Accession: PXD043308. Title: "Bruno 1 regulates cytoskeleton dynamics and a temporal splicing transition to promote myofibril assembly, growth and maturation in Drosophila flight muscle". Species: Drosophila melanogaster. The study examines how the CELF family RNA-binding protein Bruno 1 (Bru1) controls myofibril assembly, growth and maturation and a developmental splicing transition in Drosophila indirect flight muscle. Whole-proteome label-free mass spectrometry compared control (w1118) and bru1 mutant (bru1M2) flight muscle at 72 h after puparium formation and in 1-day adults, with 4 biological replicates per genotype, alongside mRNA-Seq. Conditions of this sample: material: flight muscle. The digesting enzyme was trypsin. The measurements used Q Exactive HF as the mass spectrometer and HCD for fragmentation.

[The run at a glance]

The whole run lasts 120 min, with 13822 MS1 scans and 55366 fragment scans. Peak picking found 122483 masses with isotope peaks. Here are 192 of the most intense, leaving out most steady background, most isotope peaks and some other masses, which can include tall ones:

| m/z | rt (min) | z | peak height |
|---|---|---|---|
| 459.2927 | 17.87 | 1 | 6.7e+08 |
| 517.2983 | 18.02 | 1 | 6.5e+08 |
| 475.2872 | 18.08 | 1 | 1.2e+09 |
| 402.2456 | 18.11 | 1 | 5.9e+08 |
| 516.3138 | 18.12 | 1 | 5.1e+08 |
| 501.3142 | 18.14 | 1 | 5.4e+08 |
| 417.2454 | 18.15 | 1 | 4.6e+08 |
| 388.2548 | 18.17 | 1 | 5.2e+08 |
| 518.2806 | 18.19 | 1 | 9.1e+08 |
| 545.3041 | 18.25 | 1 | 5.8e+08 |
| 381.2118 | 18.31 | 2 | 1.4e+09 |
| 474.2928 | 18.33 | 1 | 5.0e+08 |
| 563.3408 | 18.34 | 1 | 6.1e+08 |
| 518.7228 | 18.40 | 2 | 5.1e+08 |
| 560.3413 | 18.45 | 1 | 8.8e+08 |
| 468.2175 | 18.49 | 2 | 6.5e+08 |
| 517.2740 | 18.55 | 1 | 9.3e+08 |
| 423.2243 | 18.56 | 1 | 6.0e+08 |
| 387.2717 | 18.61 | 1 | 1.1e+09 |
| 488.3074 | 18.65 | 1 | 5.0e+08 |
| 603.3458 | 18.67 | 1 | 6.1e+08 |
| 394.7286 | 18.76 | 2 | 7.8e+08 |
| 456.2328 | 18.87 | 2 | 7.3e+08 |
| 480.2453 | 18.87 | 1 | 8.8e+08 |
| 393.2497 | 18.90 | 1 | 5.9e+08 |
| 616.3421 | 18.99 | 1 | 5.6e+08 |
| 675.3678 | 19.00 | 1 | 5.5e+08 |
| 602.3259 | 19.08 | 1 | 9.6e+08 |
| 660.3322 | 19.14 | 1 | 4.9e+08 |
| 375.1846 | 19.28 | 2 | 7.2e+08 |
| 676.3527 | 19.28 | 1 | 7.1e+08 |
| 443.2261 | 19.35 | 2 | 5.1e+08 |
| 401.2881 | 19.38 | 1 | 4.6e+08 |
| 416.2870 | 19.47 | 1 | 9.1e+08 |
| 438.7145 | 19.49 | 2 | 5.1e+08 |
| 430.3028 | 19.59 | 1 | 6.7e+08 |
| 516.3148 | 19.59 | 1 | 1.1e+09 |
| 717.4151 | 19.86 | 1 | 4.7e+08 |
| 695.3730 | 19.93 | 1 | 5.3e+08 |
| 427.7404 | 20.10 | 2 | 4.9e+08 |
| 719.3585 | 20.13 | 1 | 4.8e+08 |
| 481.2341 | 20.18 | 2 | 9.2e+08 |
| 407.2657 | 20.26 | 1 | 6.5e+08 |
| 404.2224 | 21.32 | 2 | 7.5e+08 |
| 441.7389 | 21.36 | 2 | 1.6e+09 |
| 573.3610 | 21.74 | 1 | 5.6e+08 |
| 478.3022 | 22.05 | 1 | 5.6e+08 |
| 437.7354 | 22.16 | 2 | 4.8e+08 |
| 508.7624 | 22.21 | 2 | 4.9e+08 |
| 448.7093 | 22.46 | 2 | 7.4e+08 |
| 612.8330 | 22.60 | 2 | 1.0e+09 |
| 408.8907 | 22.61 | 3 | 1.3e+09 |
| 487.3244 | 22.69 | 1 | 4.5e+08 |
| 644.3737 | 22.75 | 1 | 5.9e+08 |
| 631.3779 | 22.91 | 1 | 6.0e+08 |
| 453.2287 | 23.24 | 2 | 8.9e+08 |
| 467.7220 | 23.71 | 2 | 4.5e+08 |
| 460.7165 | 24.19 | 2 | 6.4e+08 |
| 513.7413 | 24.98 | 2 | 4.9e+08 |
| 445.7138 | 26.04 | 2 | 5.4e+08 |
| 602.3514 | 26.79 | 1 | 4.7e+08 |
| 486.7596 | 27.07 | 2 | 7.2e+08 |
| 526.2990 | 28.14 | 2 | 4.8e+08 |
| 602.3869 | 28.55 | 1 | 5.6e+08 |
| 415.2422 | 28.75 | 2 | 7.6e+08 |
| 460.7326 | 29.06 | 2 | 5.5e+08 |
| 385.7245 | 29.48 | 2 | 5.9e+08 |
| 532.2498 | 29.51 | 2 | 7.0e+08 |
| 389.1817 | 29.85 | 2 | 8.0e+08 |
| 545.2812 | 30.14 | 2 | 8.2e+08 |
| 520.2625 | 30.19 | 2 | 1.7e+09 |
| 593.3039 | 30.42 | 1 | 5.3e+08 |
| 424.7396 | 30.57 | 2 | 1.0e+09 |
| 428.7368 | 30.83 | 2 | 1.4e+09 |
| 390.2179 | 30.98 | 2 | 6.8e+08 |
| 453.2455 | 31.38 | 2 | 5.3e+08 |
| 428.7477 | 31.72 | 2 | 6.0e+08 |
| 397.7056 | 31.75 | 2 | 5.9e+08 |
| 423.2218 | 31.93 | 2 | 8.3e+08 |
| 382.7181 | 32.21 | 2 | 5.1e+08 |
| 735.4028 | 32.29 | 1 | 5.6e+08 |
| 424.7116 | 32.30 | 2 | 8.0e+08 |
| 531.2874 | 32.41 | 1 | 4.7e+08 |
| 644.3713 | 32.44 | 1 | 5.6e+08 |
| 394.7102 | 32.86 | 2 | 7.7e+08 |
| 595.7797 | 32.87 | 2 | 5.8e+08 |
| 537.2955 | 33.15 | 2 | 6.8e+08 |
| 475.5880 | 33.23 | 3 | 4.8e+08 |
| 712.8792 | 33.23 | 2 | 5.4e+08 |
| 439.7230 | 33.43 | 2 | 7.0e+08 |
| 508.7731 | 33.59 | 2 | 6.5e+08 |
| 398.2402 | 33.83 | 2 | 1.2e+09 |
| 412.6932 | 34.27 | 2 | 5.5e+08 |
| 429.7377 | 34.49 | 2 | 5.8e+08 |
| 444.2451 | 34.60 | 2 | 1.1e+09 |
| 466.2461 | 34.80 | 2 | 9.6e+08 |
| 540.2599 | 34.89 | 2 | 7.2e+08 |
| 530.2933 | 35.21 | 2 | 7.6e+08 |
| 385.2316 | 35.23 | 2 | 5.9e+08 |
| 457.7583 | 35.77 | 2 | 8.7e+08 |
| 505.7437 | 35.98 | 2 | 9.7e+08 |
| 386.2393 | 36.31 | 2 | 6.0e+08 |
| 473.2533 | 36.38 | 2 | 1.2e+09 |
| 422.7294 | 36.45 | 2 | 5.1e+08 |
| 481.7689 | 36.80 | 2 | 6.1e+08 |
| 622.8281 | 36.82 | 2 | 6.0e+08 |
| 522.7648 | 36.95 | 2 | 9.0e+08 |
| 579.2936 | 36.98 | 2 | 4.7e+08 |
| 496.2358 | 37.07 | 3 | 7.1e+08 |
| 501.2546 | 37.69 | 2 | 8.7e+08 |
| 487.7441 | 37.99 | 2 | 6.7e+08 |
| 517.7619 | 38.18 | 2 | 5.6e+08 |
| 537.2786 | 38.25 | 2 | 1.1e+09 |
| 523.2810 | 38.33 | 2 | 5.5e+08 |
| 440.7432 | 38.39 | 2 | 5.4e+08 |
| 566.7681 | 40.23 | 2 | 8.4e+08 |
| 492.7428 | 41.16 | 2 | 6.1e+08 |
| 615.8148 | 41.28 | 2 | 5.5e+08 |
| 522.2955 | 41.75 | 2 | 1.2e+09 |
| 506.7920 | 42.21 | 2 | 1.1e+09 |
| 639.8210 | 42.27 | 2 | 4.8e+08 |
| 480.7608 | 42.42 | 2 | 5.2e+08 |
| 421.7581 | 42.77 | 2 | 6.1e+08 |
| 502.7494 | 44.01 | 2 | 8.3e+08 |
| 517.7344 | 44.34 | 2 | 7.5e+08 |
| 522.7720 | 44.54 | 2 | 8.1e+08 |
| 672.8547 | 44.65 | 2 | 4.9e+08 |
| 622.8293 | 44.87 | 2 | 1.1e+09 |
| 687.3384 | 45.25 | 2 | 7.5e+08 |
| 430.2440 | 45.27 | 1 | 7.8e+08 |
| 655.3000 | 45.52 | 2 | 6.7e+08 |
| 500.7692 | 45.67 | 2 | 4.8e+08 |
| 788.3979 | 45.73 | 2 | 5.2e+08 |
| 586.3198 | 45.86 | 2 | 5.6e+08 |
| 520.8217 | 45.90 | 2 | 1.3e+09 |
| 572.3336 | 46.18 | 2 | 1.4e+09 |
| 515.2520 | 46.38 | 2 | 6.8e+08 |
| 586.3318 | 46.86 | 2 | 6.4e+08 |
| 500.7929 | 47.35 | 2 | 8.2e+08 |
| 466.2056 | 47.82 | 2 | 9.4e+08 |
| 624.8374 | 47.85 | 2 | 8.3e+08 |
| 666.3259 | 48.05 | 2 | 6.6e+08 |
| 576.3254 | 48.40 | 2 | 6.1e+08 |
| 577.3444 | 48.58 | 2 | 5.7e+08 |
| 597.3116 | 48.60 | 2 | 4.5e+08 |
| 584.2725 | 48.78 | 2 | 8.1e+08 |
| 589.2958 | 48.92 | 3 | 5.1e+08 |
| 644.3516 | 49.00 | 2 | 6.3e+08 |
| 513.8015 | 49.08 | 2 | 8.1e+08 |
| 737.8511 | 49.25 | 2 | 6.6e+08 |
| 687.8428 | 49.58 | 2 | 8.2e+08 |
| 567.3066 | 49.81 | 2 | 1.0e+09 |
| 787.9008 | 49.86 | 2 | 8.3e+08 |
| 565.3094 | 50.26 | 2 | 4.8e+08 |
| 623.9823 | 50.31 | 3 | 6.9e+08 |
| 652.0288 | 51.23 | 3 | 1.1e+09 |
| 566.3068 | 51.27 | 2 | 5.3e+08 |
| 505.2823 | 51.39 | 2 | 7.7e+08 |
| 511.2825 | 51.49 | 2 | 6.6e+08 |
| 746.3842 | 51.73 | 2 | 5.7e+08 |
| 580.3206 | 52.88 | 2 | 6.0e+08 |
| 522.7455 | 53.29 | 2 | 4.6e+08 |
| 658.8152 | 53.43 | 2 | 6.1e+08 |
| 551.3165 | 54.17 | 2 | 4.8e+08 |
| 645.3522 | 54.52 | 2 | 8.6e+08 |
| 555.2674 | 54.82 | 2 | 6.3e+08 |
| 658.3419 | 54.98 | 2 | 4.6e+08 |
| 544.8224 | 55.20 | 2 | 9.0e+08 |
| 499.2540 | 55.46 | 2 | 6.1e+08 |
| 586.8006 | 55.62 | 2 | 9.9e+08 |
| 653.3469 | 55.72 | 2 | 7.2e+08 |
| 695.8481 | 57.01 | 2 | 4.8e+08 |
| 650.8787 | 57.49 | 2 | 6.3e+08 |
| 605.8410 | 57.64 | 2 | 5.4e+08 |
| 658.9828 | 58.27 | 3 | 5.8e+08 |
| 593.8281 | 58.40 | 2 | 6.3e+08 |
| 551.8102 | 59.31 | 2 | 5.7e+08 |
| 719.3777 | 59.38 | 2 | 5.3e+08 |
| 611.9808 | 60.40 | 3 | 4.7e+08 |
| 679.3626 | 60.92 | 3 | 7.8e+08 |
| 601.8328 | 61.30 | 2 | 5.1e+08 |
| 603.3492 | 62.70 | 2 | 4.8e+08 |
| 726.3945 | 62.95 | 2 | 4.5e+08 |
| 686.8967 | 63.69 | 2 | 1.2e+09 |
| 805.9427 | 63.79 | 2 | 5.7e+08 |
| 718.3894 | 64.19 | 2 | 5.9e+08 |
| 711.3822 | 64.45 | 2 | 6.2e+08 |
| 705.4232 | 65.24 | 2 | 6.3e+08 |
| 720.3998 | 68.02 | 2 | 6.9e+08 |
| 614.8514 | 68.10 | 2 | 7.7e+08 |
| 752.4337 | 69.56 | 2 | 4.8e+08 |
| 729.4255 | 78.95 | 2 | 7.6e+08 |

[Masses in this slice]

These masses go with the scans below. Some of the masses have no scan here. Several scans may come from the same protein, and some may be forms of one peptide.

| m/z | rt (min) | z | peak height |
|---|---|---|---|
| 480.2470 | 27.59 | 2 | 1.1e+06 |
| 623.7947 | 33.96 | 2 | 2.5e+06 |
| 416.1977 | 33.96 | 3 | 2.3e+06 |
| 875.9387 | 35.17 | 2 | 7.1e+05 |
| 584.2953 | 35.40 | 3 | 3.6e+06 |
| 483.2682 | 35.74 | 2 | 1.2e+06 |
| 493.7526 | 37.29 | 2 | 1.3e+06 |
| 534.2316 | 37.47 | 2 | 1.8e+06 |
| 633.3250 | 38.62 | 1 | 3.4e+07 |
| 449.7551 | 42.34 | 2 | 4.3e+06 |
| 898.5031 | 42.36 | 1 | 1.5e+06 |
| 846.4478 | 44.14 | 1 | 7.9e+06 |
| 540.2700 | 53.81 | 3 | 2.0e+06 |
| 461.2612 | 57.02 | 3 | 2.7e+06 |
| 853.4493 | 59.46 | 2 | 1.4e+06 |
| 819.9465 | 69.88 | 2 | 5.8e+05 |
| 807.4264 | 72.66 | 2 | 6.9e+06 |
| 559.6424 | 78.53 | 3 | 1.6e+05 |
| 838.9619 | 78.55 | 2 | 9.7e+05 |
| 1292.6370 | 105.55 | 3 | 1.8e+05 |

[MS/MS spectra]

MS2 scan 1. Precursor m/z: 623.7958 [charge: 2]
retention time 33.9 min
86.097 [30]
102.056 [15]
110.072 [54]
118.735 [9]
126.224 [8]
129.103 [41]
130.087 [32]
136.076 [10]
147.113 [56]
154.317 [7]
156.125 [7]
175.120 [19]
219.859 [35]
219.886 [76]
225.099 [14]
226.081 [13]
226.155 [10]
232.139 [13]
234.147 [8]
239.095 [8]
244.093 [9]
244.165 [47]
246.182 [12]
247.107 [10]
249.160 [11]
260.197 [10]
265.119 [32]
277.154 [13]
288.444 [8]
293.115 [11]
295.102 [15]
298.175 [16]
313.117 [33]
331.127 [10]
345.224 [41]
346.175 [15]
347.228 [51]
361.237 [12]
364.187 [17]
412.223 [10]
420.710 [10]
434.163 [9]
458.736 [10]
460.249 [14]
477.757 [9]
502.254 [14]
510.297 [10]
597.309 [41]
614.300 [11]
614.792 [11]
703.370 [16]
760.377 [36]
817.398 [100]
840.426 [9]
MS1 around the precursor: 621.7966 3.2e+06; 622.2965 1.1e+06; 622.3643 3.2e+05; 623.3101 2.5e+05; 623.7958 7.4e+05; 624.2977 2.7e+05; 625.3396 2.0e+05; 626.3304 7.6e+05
Annotation:
175.12: y1
232.14: y2
345.22: y3
460.25: y4
597.31: y5
760.38: y6
817.40: y7
458.74: y8++
502.25: y9++
244.09: b2
331.13: b3
226.08: b2-H2O
313.12: b3-H2O
102.06: a1
614.79: prec-H2O++
86.10: imm(L/I)
110.07: imm(H)
136.08: imm(Y)
Matches:
* ENSVGYHDIGR [0.99]

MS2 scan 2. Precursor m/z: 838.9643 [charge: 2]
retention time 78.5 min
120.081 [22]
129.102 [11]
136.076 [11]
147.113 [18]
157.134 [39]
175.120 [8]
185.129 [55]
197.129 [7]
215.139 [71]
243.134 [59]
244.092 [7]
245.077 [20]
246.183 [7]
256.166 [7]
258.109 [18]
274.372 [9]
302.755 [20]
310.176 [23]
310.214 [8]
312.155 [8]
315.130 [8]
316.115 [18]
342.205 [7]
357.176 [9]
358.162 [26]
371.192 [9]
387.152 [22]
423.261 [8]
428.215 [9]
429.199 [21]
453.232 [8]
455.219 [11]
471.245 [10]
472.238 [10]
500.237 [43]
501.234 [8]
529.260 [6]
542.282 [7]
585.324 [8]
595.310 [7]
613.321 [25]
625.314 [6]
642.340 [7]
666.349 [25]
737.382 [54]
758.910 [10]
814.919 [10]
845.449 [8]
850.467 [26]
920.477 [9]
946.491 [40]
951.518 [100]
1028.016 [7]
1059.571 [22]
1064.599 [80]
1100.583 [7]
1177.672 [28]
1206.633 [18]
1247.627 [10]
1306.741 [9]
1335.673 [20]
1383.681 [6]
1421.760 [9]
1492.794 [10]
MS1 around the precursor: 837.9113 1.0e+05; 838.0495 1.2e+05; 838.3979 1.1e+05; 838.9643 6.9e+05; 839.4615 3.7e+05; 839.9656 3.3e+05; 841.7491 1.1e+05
Annotation:
147.11: y1
310.18: y2
423.26: y3
666.35: y5
737.38: y6
850.47: y7
951.52: y8
1064.60: y9
1177.67: y10
1306.74: y11
1421.76: y12
1492.79: y13
185.13: b2
256.17: b3
371.19: b4
500.24: b5
613.32: b6
129.10: y1-H2O
595.31: b6-H2O
157.13: a2
472.24: a5
585.32: a6
197.13: internal-IT-H2O
215.14: internal-IT
244.09: internal-NE
245.08: internal-DE
258.11: internal-AAD
315.13: internal-ANE
316.12: internal-ADE
357.18: internal-NEL
358.16: internal-DEL
387.15: internal-AADE
428.22: internal-LANE
429.20: internal-ADEL
136.08: imm(Y)
Matches:
* IAADELITLANELYK [0.90]
Apparently also in the isolation window: ELVEFLTEEIVAER/2 at m/z 838.94, with y1 175.12, b2 243.13, b3 342.21, b4 471.25, y8 946.49, y9 1059.57, y10 1206.63

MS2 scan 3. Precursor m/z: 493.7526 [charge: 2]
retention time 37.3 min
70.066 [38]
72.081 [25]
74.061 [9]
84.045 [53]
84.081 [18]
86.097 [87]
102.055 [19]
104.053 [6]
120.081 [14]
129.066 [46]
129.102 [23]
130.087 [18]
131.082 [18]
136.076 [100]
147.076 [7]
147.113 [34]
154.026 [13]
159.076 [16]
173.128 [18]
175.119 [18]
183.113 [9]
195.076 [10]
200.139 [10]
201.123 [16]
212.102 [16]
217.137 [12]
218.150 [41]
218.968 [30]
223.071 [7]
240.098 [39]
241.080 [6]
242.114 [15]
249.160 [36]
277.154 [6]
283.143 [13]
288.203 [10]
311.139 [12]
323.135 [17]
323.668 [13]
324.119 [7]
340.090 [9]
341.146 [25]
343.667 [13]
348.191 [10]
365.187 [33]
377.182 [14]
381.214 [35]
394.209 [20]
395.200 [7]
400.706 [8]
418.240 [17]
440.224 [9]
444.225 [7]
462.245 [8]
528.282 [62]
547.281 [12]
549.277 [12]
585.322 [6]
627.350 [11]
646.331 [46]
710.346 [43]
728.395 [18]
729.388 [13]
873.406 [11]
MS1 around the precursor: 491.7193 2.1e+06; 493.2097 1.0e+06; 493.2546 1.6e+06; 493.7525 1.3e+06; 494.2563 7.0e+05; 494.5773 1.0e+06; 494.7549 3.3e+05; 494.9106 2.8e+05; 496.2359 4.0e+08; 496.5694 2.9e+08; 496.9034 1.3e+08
Annotation:
175.12: y1
418.24: y4
547.28: y5
710.35: y6
873.41: y7
277.15: b2
249.16: a2
72.08: imm(V)
84.05: imm(E-H2O)
86.10: imm(L/I)
102.06: imm(E)
136.08: imm(Y)
Matches:
* IYYEGSVR [0.90]
Apparently also in the isolation window: EQTVFYAK/2 at m/z 493.25, with y1 147.11, y2 218.15, y3 381.21, y4 528.28, y5 627.35, y6 728.40

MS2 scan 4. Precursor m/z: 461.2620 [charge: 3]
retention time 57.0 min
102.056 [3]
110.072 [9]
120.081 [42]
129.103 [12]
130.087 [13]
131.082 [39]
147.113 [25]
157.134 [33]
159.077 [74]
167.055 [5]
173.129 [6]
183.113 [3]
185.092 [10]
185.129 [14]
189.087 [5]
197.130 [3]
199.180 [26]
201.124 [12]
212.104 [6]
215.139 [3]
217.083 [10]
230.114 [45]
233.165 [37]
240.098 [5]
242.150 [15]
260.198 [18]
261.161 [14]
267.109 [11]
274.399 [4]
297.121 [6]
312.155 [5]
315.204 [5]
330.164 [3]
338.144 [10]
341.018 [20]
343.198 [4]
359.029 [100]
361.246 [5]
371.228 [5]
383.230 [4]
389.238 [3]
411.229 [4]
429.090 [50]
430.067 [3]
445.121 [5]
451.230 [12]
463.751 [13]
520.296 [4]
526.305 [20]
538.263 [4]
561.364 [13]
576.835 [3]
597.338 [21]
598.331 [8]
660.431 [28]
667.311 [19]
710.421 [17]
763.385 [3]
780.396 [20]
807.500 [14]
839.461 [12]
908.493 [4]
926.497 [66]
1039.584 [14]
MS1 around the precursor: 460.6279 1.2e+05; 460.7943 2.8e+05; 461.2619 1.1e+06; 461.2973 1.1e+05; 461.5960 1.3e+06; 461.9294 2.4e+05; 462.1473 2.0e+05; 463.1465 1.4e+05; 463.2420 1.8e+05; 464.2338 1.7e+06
Annotation:
147.11: y1
260.20: y2
389.24: y3
526.31: y4
597.34: y5
710.42: y6
839.46: y7
926.50: y8
463.75: y8++
1039.58: y9
520.30: y9++
576.84: y10++
159.08: b2
230.11: b3
343.20: b4
129.10: y1-H2O
130.09: y1-NH3
371.23: y3-H2O
411.23: y7-H2O++
908.49: y8-H2O
212.10: b3-H2O
131.08: a2
315.20: a4
157.13: internal-AI-CO
173.13: internal-IS-CO
183.11: internal-IS-H2O
185.13: internal-AI
189.09: internal-SE-CO
201.12: internal-IS
217.08: internal-SE
242.15: internal-GAI
267.11: internal-HE
312.16: internal-ISE-H2O
330.16: internal-ISE
338.14: internal-AHE
451.23: internal-ELAH
102.06: imm(E)
110.07: imm(H)
Matches:
* TGAIISELAHEIK [0.99]

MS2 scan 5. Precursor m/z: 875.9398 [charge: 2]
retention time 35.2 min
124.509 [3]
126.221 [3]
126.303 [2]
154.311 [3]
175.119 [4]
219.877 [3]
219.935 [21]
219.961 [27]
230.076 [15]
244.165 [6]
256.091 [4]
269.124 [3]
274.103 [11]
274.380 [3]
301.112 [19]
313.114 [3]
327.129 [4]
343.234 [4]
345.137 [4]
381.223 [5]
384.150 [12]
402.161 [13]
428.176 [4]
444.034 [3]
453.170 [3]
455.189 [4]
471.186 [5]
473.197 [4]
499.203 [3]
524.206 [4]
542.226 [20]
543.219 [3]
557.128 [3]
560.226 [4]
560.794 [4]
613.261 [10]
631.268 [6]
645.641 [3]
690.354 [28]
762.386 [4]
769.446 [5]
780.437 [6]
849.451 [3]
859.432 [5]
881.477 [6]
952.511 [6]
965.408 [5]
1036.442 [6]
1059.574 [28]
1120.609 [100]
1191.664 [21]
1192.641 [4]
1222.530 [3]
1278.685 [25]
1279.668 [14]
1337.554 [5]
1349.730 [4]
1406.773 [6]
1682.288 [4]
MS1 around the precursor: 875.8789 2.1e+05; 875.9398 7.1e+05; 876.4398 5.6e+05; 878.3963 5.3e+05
Annotation:
244.17: y2
381.22: y3
780.44: y7
881.48: y8
952.51: y9
1120.61: y11
1191.66: y12
1278.69: y13
1349.73: y14
274.10: b3
345.14: b4
402.16: b5
473.20: b6
560.23: b7
631.27: b8
256.09: b3-H2O
327.13: b4-H2O
384.15: b5-H2O
455.19: b6-H2O
542.23: b7-H2O
613.26: b8-H2O
Matches:
* ASDAGASAPAATAQISHPK [0.99]

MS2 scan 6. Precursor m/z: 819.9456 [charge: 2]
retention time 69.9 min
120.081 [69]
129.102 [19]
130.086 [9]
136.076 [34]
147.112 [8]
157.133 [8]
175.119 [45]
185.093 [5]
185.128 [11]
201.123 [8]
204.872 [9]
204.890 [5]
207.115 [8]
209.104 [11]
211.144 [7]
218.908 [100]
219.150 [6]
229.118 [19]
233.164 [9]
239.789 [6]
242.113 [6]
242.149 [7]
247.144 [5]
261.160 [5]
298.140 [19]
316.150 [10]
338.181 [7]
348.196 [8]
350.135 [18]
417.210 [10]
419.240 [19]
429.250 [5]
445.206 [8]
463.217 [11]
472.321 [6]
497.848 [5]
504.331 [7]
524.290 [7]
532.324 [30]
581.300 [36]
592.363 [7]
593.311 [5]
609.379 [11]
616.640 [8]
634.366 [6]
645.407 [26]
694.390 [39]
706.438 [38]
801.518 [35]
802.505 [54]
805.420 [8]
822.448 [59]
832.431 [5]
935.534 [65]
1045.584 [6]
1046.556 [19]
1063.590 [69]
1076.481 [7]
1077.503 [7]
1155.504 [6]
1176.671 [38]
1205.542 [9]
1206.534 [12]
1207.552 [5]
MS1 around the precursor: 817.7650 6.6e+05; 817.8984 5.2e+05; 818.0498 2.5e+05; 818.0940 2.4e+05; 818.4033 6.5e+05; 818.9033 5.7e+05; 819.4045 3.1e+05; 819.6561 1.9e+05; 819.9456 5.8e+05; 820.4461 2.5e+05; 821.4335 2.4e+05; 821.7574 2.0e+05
Annotation:
175.12: y1
338.18: y2
524.29: y4
581.30: y5
694.39: y6
822.45: y7
935.53: y8
1063.59: y9
1176.67: y10
229.12: b2
316.15: b3
463.22: b4
419.24: y3-H2O
805.42: y7-NH3
1045.58: y9-H2O
1046.56: y9-NH3
298.14: b3-H2O
445.21: b4-H2O
201.12: a2
233.16: internal-FL-CO
242.15: internal-LQ
261.16: internal-FL
350.14: internal-DSF
120.08: imm(F)
136.08: imm(Y)
Matches:
* LDSFLQLQLGSVYR [0.99]

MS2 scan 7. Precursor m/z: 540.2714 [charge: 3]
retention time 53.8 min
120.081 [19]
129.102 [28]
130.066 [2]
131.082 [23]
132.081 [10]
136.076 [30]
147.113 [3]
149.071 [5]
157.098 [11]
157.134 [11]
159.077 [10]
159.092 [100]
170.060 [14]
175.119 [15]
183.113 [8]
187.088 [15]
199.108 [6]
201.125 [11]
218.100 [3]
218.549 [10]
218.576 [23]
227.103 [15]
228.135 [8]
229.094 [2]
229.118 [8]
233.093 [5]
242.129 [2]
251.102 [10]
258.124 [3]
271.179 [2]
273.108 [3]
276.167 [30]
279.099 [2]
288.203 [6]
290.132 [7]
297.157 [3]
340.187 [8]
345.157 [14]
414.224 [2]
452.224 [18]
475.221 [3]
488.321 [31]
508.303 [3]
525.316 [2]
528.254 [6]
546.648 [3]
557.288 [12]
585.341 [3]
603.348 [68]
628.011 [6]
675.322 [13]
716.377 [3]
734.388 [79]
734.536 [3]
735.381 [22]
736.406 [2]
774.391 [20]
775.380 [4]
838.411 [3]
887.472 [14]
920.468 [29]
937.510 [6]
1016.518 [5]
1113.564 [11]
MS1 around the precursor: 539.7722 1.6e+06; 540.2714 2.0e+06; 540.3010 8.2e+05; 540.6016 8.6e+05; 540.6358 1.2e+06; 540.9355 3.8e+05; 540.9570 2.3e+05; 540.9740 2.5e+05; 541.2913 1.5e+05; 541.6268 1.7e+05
Annotation:
175.12: y1
276.17: y2
528.25: y4
675.32: y5
774.39: y6
887.47: y7
1016.52: y8
1113.56: y9
557.29: y9++
229.12: b2
201.13: a2
340.19: internal-PEI
120.08: imm(F)
136.08: imm(Y)
Matches:
* IDYNPEIVFHDTR [0.90]

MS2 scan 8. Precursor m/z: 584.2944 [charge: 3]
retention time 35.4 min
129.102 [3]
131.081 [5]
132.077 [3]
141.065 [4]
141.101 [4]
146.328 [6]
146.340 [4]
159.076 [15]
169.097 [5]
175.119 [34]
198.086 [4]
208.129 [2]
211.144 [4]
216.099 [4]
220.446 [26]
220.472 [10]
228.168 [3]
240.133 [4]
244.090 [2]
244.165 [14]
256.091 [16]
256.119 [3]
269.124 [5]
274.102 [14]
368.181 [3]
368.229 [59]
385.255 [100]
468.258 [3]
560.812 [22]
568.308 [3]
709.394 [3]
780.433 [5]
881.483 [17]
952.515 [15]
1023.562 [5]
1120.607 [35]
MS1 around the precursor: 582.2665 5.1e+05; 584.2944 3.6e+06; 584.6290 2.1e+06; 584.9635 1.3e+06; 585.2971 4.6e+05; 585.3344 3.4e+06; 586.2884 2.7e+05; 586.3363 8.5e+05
Same neutral mass as scan 5, in a different charge state and at about the same time. Shared peaks include that scan's b3, y2, y7, y8, y9 and y11.
Annotation:
244.17: y2
468.26: y4
709.39: y6
780.43: y7
881.48: y8
952.52: y9
1023.56: y10
1120.61: y11
560.81: y11++
159.08: b2
274.10: b3
129.10: y1-H2O
141.07: b2-H2O
256.09: b3-H2O
131.08: a2
198.09: internal-GAS-H2O
216.10: internal-GAS
240.13: internal-APA
244.09: internal-DAG
Matches:
* ASDAGASAPAATAQISHPK [0.99]

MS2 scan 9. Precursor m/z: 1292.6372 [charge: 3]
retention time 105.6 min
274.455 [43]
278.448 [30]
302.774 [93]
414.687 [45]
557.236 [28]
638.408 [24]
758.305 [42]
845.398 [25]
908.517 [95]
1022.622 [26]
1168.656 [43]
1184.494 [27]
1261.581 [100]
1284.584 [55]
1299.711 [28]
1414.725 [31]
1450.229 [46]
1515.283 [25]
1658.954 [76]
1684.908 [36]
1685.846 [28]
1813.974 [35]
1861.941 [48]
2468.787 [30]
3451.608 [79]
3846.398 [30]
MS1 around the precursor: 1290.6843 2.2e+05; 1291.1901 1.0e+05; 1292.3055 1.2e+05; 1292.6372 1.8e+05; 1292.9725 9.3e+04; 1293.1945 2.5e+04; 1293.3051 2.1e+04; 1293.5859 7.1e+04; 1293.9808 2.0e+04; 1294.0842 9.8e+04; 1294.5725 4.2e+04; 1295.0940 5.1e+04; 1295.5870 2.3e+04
Annotation:
638.41: y5
908.52: y8
1684.91: y15
1813.97: y16
1414.73: y24++
1450.23: y25++
845.40: b8
Matches:
* SSVETNNLMAYQ(+0.98)IAFDLYESATQEFLGNVLQHLK picked at isotope +1 [0.30]
* SSVETNNLMAYQIAFDLYESATQEFLGNVLQHLK picked at isotope +2 [0.25]
The extra dalton could be deamidation or an isotope peak.

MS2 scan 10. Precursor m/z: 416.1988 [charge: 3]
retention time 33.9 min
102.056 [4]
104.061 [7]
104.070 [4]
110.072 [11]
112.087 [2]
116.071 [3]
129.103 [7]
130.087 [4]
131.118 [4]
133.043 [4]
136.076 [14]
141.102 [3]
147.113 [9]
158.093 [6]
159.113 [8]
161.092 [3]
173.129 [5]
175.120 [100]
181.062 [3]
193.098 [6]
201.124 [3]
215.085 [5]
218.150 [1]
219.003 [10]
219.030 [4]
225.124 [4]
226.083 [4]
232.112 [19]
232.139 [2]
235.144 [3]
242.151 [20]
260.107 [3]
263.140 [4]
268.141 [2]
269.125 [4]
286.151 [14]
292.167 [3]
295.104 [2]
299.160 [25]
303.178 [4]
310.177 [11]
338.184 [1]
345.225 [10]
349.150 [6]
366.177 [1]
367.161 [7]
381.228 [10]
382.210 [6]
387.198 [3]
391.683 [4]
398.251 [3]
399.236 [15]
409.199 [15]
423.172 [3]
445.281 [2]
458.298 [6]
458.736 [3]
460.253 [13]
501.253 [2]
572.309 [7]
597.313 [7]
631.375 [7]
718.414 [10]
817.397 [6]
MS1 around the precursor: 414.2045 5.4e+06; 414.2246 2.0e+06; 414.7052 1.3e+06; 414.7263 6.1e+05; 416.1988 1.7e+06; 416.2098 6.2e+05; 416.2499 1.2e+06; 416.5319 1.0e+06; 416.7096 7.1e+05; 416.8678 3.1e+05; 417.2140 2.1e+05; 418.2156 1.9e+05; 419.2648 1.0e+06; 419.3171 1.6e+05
Same neutral mass as scan 1, in a different charge state and at about the same time. Recurring here: that scan's y1, y2, y3, y4, y5, y7 and y8++.
Annotation:
175.12: y1
232.14: y2
345.23: y3
460.25: y4
597.31: y5
299.16: y5++
817.40: y7
409.20: y7++
458.74: y8++
158.09: y1-NH3
226.08: b2-H2O
102.06: a1
366.18: internal-HDI
110.07: imm(H)
112.09: imm(R-NH3)
136.08: imm(Y)
Matches:
* ENSVGYHDIGR [0.99]

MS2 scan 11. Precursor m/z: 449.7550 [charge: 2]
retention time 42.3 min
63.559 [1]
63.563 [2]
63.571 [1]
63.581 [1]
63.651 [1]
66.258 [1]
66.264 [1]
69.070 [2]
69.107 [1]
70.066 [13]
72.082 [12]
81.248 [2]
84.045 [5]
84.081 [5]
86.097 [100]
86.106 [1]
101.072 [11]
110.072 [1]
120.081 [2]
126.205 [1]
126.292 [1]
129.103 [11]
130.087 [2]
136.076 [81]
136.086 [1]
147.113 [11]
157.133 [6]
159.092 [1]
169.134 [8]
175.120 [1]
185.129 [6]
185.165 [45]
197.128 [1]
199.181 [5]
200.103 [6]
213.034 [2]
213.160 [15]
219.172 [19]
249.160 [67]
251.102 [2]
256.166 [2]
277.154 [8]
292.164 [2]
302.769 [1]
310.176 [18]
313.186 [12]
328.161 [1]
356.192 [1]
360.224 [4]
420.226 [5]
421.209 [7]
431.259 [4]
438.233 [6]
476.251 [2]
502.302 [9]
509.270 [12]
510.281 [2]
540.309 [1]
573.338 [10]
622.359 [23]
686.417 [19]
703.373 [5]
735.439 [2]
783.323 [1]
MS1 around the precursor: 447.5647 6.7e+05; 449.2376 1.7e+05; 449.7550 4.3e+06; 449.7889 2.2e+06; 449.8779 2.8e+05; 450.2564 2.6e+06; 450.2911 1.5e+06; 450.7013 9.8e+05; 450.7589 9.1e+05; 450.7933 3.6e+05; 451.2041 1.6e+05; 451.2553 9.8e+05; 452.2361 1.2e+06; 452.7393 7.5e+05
Annotation:
147.11: y1
310.18: y2
438.23: y3
509.27: y4
622.36: y5
735.44: y6
277.15: b2
129.10: y1-H2O
130.09: y1-NH3
292.16: y2-H2O
420.23: y3-H2O
421.21: y3-NH3
249.16: a2
157.13: internal-LA-CO
185.13: internal-LA
200.10: internal-AQ
313.19: internal-LAQ
476.25: internal-LAQY
84.05: imm(Q-NH3)
84.08: imm(K-NH3)
86.10: imm(L/I)
101.07: imm(Q)
136.08: imm(Y)
Matches:
* YILAQYK [0.99]
Apparently also in the isolation window: IVLAAAGGVK/2 at m/z 449.79, with b2 213.16, y4 360.22, y5 431.26, y6 502.30, y7 573.34, y8 686.42

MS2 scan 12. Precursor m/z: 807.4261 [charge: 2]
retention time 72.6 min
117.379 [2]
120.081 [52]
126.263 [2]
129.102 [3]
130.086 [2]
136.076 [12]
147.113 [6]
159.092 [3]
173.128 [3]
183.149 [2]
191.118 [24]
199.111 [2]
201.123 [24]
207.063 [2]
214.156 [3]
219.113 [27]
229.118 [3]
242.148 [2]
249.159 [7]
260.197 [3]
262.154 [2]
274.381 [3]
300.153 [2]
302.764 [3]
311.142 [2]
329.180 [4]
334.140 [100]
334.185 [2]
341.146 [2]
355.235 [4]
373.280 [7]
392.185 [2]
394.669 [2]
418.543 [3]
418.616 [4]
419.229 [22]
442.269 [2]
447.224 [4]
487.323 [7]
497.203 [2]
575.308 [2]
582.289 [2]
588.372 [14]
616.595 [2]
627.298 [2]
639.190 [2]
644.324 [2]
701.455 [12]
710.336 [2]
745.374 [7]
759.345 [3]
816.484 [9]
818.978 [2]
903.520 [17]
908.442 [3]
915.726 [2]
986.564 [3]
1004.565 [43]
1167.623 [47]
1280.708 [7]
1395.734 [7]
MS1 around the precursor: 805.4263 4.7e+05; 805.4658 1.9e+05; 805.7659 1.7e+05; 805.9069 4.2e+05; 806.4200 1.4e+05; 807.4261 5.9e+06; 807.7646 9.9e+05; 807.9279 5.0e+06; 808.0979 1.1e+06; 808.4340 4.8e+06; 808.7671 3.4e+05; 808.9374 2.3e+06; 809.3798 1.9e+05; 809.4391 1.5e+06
Annotation:
147.11: y1
260.20: y2
373.28: y3
487.32: y4
588.37: y5
701.46: y6
816.48: y7
903.52: y8
1004.57: y9
1167.62: y10
1280.71: y11
1395.73: y12
219.11: b2
334.14: b3
447.22: b4
129.10: y1-H2O
130.09: y1-NH3
575.31: y10-H2O++
191.12: a2
419.23: a4
201.12: internal-DI-CO
229.12: internal-DI
300.15: internal-ADI
329.18: internal-ITN
442.27: internal-ITNL
120.08: imm(F)
136.08: imm(Y)
Matches:
* FADIYTSDITNLLK [0.99]

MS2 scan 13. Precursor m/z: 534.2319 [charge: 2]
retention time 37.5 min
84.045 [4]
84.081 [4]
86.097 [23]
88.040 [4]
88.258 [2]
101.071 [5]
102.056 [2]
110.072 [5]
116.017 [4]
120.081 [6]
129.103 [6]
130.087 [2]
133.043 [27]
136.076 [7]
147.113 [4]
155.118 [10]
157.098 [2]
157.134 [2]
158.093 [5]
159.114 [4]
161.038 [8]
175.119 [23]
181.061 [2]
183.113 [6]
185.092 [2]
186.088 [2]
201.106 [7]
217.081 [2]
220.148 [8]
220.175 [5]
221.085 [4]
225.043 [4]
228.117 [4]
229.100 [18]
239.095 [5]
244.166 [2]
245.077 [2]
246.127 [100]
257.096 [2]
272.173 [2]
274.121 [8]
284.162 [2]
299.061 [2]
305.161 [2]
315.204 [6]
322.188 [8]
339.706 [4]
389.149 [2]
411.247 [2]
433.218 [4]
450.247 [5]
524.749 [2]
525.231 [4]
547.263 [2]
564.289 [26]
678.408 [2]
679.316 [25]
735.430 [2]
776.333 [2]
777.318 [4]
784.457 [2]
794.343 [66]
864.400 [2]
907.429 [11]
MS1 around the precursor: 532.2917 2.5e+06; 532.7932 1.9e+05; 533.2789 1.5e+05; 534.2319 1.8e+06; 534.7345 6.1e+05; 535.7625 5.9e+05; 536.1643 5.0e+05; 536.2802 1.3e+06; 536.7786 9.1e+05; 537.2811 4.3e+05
Annotation:
175.12: y1
322.19: y2
450.25: y3
564.29: y4
679.32: y5
794.34: y6
907.43: y7
274.12: b2
389.15: b3
158.09: y1-NH3
305.16: y2-NH3
433.22: y3-NH3
547.26: y4-NH3
776.33: y6-H2O
777.32: y6-NH3
133.04: a1
246.13: a2
525.23: prec-H2O++
84.05: imm(Q-NH3)
86.10: imm(L/I)
88.04: imm(D)
101.07: imm(Q)
120.08: imm(F)
Matches:
* C(+57.02)LDDNQFR [0.99]

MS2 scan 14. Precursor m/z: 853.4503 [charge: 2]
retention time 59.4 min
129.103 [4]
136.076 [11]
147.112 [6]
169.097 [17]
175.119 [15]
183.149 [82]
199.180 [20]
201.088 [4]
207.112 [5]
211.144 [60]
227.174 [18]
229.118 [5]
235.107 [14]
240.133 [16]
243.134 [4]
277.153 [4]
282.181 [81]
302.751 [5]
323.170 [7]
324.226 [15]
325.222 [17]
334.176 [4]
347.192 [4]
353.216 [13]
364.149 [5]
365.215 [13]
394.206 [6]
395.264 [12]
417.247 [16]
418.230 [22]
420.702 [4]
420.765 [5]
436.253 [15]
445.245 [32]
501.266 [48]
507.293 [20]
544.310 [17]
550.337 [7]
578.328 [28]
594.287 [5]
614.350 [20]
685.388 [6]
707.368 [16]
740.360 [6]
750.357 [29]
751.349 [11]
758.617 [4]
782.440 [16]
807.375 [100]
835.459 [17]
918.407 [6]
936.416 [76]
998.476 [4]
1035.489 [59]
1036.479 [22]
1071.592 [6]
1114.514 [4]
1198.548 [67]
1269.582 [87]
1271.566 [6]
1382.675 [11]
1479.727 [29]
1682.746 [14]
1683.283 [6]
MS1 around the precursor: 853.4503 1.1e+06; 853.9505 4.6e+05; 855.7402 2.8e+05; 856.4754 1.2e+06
Annotation:
175.12: y1
750.36: y6
807.38: y7
936.42: y8
1035.49: y9
1198.55: y10
1269.58: y11
1382.68: y12
1479.73: y13
740.36: y13++
227.17: b2
324.23: b3
918.41: y8-H2O
199.18: a2
183.15: internal-LP-CO
207.11: internal-AY-CO
211.14: internal-LP
229.12: internal-VE
235.11: internal-AY
282.18: internal-PIA
334.18: internal-AYV
395.26: internal-LPIA
445.25: internal-PIAY
544.31: internal-PIAYV
136.08: imm(Y)
Matches:
* LLPIAYVEGPNNSYR [0.99]

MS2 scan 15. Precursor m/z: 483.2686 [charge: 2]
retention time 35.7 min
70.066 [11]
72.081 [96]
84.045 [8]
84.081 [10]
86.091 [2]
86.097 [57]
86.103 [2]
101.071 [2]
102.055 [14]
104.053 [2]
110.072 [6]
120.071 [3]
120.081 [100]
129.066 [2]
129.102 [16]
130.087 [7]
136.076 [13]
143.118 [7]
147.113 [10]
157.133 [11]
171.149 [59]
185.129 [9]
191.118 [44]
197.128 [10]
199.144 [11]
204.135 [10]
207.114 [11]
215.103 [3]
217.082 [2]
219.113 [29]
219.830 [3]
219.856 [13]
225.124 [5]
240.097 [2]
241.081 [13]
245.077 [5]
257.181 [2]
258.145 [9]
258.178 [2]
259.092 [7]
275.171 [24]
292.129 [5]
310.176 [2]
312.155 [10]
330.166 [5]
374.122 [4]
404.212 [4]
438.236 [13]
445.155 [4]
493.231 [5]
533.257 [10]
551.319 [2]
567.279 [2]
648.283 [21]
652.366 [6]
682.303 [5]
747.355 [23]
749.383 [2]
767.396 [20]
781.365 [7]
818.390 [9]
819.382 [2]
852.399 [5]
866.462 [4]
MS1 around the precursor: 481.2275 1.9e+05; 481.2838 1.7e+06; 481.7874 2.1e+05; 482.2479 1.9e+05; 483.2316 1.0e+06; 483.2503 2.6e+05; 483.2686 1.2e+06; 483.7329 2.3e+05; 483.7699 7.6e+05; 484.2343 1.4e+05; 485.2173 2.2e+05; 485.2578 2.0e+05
Annotation:
147.11: y1
275.17: y2
438.24: y3
551.32: y4
652.37: y5
767.40: y6
866.46: y7
199.14: b2
129.10: y1-H2O
130.09: y1-NH3
258.15: y2-NH3
749.38: y6-H2O
171.15: a2
215.10: internal-VD
217.08: internal-DT
292.13: internal-YQ
312.16: internal-DTL-H2O
330.17: internal-DTL
493.23: internal-DTLY
72.08: imm(V)
84.05: imm(Q-NH3)
84.08: imm(K-NH3)
86.10: imm(L/I)
101.07: imm(Q)
136.08: imm(Y)
Matches:
* VVDTLYQK [0.99]
Apparently also in the isolation window: FAVDEEAGK/2 at m/z 483.23, with y2 204.14, b2 219.11, y4 404.21, y5 533.26, y6 648.28, y7 747.36, y8 818.39

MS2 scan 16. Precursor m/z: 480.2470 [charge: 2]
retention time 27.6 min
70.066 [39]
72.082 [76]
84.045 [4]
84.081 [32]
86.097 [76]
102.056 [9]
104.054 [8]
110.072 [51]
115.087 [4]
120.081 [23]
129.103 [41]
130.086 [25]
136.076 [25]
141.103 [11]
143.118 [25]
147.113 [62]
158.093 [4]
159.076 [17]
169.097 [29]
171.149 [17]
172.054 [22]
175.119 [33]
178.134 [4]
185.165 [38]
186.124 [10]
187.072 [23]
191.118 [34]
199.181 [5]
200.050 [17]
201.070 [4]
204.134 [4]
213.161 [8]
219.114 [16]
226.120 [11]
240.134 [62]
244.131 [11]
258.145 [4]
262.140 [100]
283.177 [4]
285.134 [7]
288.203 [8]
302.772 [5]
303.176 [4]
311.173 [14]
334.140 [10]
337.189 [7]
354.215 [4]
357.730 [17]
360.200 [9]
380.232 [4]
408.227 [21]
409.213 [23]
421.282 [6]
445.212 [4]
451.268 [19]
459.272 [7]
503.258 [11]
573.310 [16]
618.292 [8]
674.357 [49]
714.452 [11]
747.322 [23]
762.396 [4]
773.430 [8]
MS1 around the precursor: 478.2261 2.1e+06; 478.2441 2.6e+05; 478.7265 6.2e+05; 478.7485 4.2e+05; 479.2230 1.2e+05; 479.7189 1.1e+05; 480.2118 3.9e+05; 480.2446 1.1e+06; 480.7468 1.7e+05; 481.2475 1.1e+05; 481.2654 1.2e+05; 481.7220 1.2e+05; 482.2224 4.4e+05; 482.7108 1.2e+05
Annotation:
175.12: y1
360.20: y3
459.27: y4
573.31: y5
674.36: y6
773.43: y7
187.07: b2
158.09: y1-NH3
159.08: a2
258.15: a3
72.08: imm(V)
84.05: imm(Q-NH3)
Matches:
* DAVTNVQGR [0.99]

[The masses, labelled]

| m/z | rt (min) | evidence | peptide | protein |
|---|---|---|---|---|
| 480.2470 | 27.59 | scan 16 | DAVTNVQGR | CG8399 |
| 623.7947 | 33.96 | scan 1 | ENSVGYHDIGR | CG8399 |
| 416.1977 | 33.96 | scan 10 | ENSVGYHDIGR | CG8399 |
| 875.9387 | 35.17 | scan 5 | ASDAGASAPAATAQISHPK | Nt5c |
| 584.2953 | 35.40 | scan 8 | ASDAGASAPAATAQISHPK | Nt5c |
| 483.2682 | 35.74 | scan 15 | VVDTLYQK | Rpn6 |
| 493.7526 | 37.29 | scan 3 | IYYEGSVR | Nt5c |
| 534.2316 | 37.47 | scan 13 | C(+57.02)LDDNQFR | Rpn2 |
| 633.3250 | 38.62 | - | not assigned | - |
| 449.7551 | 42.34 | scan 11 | YILAQYK | Protein FMC1 homolog (Q0IGZ9) |
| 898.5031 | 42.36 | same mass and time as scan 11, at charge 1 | YILAQYK | Protein FMC1 homolog (Q0IGZ9) |
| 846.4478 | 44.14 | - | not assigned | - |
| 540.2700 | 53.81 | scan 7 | IDYNPEIVFHDTR | Nt5c |
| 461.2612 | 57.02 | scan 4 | TGAIISELAHEIK | Nt5c |
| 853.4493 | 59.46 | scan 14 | LLPIAYVEGPNNSYR | Nt5c |
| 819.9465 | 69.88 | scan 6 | LDSFLQLQLGSVYR | Nt5c |
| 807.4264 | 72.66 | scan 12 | FADIYTSDITNLLK | Nt5c |
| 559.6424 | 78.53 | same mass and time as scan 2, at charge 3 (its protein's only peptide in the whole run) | IAADELITLANELYK | CG11334 (rests on one peptide) |
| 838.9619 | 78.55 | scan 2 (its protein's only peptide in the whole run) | IAADELITLANELYK | CG11334 (rests on one peptide) |
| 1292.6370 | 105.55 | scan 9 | SSVETNNLMAYQ(+0.98)IAFDLYESATQEFLGNVLQHLK picked at isotope +1 (only a guess) | Rpn2, if the peptide is right |

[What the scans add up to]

- Scans 1, 10 and 16: 2 peptides of Putative ferric-chelate reductase 1 homolog (CG8399, Q8MSU3). These scans cover residues 344-352 and 373-383 of its 647 residues.
- Scans 3, 4, 5, 6, 7, 8, 12 and 14: 7 peptides of FI20020p1 (Nt5c, A1Z7V9). These scans cover residues 52-70, 177-190, 208-222, 256-268, 380-387, 422-434 and 512-525 of its 548 residues.